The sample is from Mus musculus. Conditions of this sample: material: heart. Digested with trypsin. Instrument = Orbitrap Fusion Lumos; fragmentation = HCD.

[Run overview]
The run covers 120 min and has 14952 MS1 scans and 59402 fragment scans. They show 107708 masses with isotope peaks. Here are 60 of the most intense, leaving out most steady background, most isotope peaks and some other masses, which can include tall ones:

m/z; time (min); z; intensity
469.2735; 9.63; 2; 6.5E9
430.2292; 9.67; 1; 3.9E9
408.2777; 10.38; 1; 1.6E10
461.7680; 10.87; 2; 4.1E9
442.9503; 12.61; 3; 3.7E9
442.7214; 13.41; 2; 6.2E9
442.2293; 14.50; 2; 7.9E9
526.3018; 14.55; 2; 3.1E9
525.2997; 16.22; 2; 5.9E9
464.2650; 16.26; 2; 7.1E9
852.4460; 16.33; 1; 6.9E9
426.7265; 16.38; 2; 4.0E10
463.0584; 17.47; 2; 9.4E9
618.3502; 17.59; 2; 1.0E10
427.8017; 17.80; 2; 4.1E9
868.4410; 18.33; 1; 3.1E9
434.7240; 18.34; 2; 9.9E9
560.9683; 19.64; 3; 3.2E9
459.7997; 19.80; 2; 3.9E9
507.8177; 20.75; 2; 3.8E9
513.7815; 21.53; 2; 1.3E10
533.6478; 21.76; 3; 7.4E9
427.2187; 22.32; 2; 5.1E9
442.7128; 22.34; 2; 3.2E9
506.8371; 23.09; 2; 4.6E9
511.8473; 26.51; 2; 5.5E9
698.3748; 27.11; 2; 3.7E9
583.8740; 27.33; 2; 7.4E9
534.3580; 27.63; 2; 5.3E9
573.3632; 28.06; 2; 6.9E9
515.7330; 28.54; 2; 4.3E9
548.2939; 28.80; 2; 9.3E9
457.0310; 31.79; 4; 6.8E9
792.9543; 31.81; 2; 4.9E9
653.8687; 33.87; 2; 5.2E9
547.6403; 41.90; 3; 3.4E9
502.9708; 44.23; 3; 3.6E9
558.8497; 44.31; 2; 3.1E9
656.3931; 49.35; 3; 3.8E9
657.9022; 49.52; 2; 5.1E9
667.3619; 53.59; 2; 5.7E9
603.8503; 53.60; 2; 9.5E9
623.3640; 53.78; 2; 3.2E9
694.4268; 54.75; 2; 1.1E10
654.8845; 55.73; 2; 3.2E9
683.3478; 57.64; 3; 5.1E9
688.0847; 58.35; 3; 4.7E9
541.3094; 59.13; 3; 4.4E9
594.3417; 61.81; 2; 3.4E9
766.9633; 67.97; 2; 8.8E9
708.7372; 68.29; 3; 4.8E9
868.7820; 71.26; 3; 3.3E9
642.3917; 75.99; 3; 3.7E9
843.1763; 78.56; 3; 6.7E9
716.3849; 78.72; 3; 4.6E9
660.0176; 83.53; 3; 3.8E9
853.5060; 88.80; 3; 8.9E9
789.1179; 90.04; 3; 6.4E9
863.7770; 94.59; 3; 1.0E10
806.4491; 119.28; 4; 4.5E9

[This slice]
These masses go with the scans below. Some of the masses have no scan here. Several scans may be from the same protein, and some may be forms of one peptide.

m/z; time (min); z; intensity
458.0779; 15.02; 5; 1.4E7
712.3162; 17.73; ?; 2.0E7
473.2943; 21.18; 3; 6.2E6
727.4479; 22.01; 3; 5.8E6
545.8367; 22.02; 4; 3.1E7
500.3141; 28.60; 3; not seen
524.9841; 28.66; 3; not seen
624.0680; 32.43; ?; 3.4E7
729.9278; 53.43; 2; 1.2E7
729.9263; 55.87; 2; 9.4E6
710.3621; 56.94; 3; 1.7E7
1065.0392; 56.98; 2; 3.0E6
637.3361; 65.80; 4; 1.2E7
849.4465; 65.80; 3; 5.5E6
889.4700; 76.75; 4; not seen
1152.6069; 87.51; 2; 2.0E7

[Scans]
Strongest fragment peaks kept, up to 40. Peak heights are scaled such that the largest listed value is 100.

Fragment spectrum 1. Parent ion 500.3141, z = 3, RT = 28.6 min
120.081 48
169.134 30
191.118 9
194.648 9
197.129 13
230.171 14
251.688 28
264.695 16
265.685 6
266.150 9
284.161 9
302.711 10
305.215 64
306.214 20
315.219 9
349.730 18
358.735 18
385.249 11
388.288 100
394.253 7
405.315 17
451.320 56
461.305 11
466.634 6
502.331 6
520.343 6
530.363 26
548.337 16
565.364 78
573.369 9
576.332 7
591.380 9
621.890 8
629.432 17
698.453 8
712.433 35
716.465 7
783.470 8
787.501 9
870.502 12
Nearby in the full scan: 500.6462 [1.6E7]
Assignment: K[TMTpro]PVSAFNK[TMTpro], moderate, 65%; alternatively [TMTpro]-KPVSAFNK[TMTpro], very low, 25%
Protein: Myosin-binding protein C, cardiac-type (Mybpc3, O70468)
Fragment ions for the first candidate:
451.320: y1
565.364: y2
712.433: y3
783.470: y4
870.502: y5
530.363: b2
265.685: b2++
629.432: b3
315.219: b3++
716.465: b4
358.735: b4++
787.501: b5
394.253: b5++
548.337: y2-NH3
306.214: b3-H2O++
698.453: b4-H2O
349.730: b4-H2O++
385.249: b5-H2O++
405.315: a1
169.134: int(PV-CO)
197.129: int(PV)
266.150: int(PVS-H2O)
284.161: int(PVS)
120.081: imm F
305.215: whole tag

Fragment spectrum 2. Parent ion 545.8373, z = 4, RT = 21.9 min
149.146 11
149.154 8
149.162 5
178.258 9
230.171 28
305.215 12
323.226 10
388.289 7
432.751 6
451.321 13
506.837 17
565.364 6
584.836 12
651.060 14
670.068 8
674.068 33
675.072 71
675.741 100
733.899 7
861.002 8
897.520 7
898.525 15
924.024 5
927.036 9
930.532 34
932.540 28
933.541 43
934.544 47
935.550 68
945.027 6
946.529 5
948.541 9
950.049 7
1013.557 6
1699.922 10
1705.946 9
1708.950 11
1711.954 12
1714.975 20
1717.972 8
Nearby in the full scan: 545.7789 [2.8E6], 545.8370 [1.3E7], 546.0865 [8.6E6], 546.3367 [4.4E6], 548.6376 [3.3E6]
Assignment: [TMTpro]-GMK[TMTpro]QDEK[TMTpro]K[TMTpro], high, 90%
Protein: Myosin-binding protein C, cardiac-type (Mybpc3, O70468)
Fragment ions:
451.321: y1
506.837: y3++
584.836: b5++
305.215: whole tag

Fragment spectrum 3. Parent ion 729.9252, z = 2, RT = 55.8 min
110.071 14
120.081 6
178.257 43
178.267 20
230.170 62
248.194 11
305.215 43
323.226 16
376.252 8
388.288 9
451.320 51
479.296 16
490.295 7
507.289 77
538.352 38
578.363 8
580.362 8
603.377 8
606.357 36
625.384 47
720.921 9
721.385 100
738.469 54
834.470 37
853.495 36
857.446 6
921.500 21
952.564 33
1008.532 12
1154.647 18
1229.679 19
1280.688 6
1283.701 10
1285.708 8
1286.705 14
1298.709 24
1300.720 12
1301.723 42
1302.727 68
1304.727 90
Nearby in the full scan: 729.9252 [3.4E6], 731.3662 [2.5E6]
Assignment: [TMTpro]-W[Oxidation]VDLSSK[TMTpro], high, 90%
Protein: Myosin-binding protein C, cardiac-type (Mybpc3, O70468)
Fragment ions:
451.320: y1
538.352: y2
625.384: y3
738.469: y4
853.495: y5
952.564: y6
507.289: b1
606.357: b2
721.385: b3
834.470: b4
921.500: b5
1008.532: b6
479.296: a1
578.363: a2
720.921: precursor-H2O++
305.215: whole tag

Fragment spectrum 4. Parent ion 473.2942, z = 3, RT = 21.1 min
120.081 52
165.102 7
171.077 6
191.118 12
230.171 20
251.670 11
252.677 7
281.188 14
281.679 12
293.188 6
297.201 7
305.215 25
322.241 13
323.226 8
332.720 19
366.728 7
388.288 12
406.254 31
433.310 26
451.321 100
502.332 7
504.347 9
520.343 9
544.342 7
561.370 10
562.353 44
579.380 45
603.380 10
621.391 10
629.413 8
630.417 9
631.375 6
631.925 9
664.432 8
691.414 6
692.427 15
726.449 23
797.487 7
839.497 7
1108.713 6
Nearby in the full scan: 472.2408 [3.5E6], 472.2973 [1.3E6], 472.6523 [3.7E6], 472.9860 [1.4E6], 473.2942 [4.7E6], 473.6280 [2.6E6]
Assignment: [TMTpro]-KSTAFQK[TMTpro], moderate, 70%; alternatively K[TMTpro]STAFQK[TMTpro], very low, 15%
Protein: Myosin-binding protein C, cardiac-type (Mybpc3, O70468)
Fragment ions for the first candidate:
451.321: y1
579.380: y2
726.449: y3
797.487: y4
433.310: b1
520.343: b2
621.391: b3
692.427: b4
839.497: b5
561.370: y2-H2O
562.353: y2-NH3
281.679: y2-NH3++
502.332: b2-H2O
251.670: b2-H2O++
603.380: b3-H2O
664.432: a4
120.081: imm F
305.215: whole tag

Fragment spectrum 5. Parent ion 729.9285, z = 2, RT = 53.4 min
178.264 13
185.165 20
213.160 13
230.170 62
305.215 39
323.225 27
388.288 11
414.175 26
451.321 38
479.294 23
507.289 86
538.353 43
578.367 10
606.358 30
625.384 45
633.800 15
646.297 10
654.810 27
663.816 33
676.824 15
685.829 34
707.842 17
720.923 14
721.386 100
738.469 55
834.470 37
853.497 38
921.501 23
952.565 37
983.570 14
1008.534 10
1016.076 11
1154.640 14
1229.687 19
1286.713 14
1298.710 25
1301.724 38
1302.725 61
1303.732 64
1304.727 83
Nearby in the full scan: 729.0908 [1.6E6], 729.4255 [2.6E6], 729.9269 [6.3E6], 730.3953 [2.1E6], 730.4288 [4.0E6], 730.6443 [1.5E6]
Same precursor as scan 3, but 2 min earlier. Shared peaks include scan 3's b5, b6, y1, y2, y3, y4, y5 and y6.
Assignment: [TMTpro]-W[Oxidation]VDLSSK[TMTpro], high, 90%
Protein: Myosin-binding protein C, cardiac-type (Mybpc3, O70468)
Fragment ions:
451.321: y1
538.353: y2
625.384: y3
738.469: y4
853.497: y5
952.565: y6
507.289: b1
606.358: b2
721.386: b3
834.470: b4
921.501: b5
1008.534: b6
479.294: a1
578.367: a2
720.923: precursor-H2O++
305.215: whole tag

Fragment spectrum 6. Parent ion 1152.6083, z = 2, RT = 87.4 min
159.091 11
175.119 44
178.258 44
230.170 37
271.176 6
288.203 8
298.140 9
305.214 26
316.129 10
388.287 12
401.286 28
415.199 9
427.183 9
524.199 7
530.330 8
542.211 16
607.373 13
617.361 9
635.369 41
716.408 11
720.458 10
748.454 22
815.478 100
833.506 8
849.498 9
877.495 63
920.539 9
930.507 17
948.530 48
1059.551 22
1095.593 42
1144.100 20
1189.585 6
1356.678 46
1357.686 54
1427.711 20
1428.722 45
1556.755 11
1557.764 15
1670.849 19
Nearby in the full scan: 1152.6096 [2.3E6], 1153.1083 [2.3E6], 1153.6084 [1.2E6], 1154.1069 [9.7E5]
Assignment: DSK[TMTpro]LEAPAEEDVWEILR, very high, 99%
Protein: Myosin-binding protein C, cardiac-type (Mybpc3, O70468)
Fragment ions:
175.119: y1
288.203: y2
401.286: y3
530.330: y4
716.408: y5
815.478: y6
930.507: y7
1059.551: y8
1356.678: y11
1427.711: y12
1556.755: y13
635.369: b3
748.454: b4
877.495: b5
948.530: b6
271.176: y2-NH3
617.361: b3-H2O
1357.686: b10-NH3
607.373: a3
720.458: a4
849.498: a5
920.539: a6
1144.100: precursor-NH3++
298.140: int(EAP)
316.129: int(WE)
415.199: int(VWE)
427.183: int(PAEE)
542.211: int(PAEED)
159.091: imm W
305.214: whole tag
1557.764: y13 13C

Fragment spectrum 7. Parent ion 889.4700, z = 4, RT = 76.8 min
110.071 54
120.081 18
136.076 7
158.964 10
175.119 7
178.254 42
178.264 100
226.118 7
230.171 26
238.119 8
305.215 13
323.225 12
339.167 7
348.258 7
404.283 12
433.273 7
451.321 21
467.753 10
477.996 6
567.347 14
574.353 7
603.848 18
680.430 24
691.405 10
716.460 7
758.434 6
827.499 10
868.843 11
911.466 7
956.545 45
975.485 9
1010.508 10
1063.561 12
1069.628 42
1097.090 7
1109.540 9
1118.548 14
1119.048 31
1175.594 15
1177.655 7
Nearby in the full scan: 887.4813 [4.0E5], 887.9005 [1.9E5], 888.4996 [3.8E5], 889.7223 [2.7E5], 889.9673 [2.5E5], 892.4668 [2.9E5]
Assignment: [TMTpro]-VYLFELHITDAQTTSAGGYRC[Carbamidomethyl]EVSTK[TMTpro], high, 90%
Protein: Myosin-binding protein C, cardiac-type (Mybpc3, O70468)
Fragment ions:
451.321: y1
1010.508: y16++
1118.548: y18++
404.283: b1
567.347: b2
680.430: b3
827.499: b4
956.545: b5
1069.628: b6
603.848: b7++
1109.540: y18-H2O++
110.071: imm H
120.081: imm F
136.076: imm Y
305.215: whole tag
1119.048: y18++ 13C

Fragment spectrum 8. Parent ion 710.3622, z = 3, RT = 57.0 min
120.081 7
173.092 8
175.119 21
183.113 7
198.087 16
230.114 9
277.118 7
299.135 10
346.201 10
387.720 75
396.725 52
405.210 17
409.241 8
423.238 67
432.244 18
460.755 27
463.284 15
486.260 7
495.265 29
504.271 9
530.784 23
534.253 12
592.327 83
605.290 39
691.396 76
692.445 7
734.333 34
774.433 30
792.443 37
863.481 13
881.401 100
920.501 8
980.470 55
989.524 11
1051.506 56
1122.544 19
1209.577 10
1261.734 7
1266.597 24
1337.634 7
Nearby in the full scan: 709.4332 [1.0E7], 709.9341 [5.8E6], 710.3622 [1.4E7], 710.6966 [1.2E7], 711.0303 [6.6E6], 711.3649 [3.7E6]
Assignment: [TMTpro]-SAEVTAGSAAVFEAETER, very high, 99%
Protein: Myosin-binding protein C, cardiac-type (Mybpc3, O70468)
Fragment ions:
175.119: y1
405.210: y3
534.253: y4
605.290: y5
734.333: y6
881.401: y7
980.470: y8
1051.506: y9
1122.544: y10
1209.577: y11
1266.597: y12
1337.634: y13
463.284: b2
592.327: b3
691.396: b4
792.443: b5
863.481: b6
920.501: b7
774.433: b5-H2O
989.524: b8-H2O
173.092: int(TA)
230.114: int(TAG)
277.118: int(FE)
120.081: imm F

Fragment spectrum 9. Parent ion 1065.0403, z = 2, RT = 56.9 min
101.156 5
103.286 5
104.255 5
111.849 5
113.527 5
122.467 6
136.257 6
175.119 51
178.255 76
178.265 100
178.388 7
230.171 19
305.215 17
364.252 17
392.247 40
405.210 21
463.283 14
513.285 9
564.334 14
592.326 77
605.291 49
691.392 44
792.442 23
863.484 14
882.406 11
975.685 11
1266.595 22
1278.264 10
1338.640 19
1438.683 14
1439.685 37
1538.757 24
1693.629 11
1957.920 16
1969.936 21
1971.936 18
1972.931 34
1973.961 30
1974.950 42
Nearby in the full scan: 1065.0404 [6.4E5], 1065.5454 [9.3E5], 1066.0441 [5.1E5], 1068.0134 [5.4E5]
Same neutral mass as scan 8, in a different charge state and at about the same time. Shared peaks include that scan's b3, b4, b5, b6, y1, y3, y5 and y12.
Assignment: [TMTpro]-SAEVTAGSAAVFEAETER, very high, 99%
Protein: Myosin-binding protein C, cardiac-type (Mybpc3, O70468)
Fragment ions:
175.119: y1
405.210: y3
605.291: y5
1266.595: y12
1438.683: y14
392.247: b1
463.283: b2
592.326: b3
691.392: b4
792.442: b5
863.484: b6
364.252: a1
564.334: a3
305.215: whole tag

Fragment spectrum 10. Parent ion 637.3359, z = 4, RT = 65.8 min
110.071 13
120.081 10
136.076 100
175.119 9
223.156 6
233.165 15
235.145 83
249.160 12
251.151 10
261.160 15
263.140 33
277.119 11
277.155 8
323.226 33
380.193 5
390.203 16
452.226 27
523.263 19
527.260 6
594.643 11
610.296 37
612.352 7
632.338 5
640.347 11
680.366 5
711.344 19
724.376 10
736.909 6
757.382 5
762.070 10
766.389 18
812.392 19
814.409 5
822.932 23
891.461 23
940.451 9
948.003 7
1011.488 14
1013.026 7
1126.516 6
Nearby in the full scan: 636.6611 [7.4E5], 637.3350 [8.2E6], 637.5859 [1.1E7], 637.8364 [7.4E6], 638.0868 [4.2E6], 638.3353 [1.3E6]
Assignment: [TMTpro]-VYLFELHITDAQTTSAGGYR, high, 90%
Protein: Myosin-binding protein C, cardiac-type (Mybpc3, O70468)
Fragment ions:
175.119: y1
452.226: y4
523.263: y5
610.296: y6
711.344: y7
812.392: y8
940.451: y9
1011.488: y10
1126.516: y11
223.156: int(LH-CO)
233.165: int(LF-CO)
249.160: int(YL-CO)
251.151: int(LH)
261.160: int(LF)
277.119: int(FE)
277.155: int(YL)
380.193: int(ELH)
390.203: int(LFE)
527.260: int(FELH)
110.071: imm H
120.081: imm F
136.076: imm Y

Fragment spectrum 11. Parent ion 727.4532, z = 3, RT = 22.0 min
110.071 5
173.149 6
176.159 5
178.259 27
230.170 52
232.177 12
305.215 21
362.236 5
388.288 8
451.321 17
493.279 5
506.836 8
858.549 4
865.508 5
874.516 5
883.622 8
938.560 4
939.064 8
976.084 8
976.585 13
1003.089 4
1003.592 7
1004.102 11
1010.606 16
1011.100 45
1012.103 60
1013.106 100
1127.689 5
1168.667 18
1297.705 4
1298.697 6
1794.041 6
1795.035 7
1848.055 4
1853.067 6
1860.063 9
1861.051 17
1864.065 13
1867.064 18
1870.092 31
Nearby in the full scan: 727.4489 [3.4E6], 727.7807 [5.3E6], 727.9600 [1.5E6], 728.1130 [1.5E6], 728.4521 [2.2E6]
Assignment: [TMTpro]-GMK[TMTpro]QDEK[TMTpro]K[TMTpro], high, 90%
Protein: Myosin-binding protein C, cardiac-type (Mybpc3, O70468)
Fragment ions:
451.321: y1
883.622: y2
506.836: y3++
1127.689: y4
362.236: b1
493.279: b2
1168.667: b5
1297.705: b6
865.508: b7++
305.215: whole tag
1298.697: b6 13C

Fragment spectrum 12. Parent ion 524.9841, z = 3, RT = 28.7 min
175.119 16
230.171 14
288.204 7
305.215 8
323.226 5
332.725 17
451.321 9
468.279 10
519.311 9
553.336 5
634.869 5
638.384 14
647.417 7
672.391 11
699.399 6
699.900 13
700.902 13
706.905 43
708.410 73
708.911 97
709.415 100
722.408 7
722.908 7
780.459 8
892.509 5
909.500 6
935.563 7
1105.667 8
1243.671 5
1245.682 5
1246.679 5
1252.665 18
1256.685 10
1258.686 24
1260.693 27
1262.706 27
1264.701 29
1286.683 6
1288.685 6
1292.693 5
Assignment: [TMTpro]-YGLAAEGK[TMTpro]R, very high, 99%
Protein: Myosin-binding protein C, cardiac-type (Mybpc3, O70468)
Fragment ions:
175.119: y1
332.725: y3++
935.563: y6
1105.667: y8
553.336: y8++
468.279: b1
638.384: b3
709.415: b4
780.459: b5
909.500: b6
647.417: y3-NH3
519.311: precursor-NH3+++
305.215: whole tag

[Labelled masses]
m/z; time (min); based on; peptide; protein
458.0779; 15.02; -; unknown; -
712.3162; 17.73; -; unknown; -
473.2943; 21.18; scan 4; [TMTpro]-KSTAFQK[TMTpro] (site uncertain); Mybpc3
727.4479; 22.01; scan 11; [TMTpro]-GMK[TMTpro]QDEK[TMTpro]K[TMTpro]; Mybpc3
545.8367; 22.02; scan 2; [TMTpro]-GMK[TMTpro]QDEK[TMTpro]K[TMTpro]; Mybpc3
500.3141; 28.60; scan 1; K[TMTpro]PVSAFNK[TMTpro] (site uncertain); Mybpc3
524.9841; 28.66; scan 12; [TMTpro]-YGLAAEGK[TMTpro]R; Mybpc3
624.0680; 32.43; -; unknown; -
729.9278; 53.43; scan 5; [TMTpro]-W[Oxidation]VDLSSK[TMTpro]; Mybpc3
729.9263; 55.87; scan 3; [TMTpro]-W[Oxidation]VDLSSK[TMTpro]; Mybpc3
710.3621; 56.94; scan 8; [TMTpro]-SAEVTAGSAAVFEAETER; Mybpc3
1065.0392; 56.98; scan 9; [TMTpro]-SAEVTAGSAAVFEAETER; Mybpc3
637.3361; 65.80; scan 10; [TMTpro]-VYLFELHITDAQTTSAGGYR; Mybpc3
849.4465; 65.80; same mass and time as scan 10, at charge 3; [TMTpro]-VYLFELHITDAQTTSAGGYR; Mybpc3
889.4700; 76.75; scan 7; [TMTpro]-VYLFELHITDAQTTSAGGYRC[Carbamidomethyl]EVSTK[TMTpro]; Mybpc3
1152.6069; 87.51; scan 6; DSK[TMTpro]LEAPAEEDVWEILR; Mybpc3

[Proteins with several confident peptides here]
- Scans 1, 2, 3, 4, 5, 6, 7, 8, 9, 10, 11 and 12: 9 peptides of Myosin-binding protein C, cardiac-type (Mybpc3, O70468). These scans cover residues 7-14, 18-35, 55-63, 194-200, 217-242, 306-322 and 350-363 of its 1270 residues.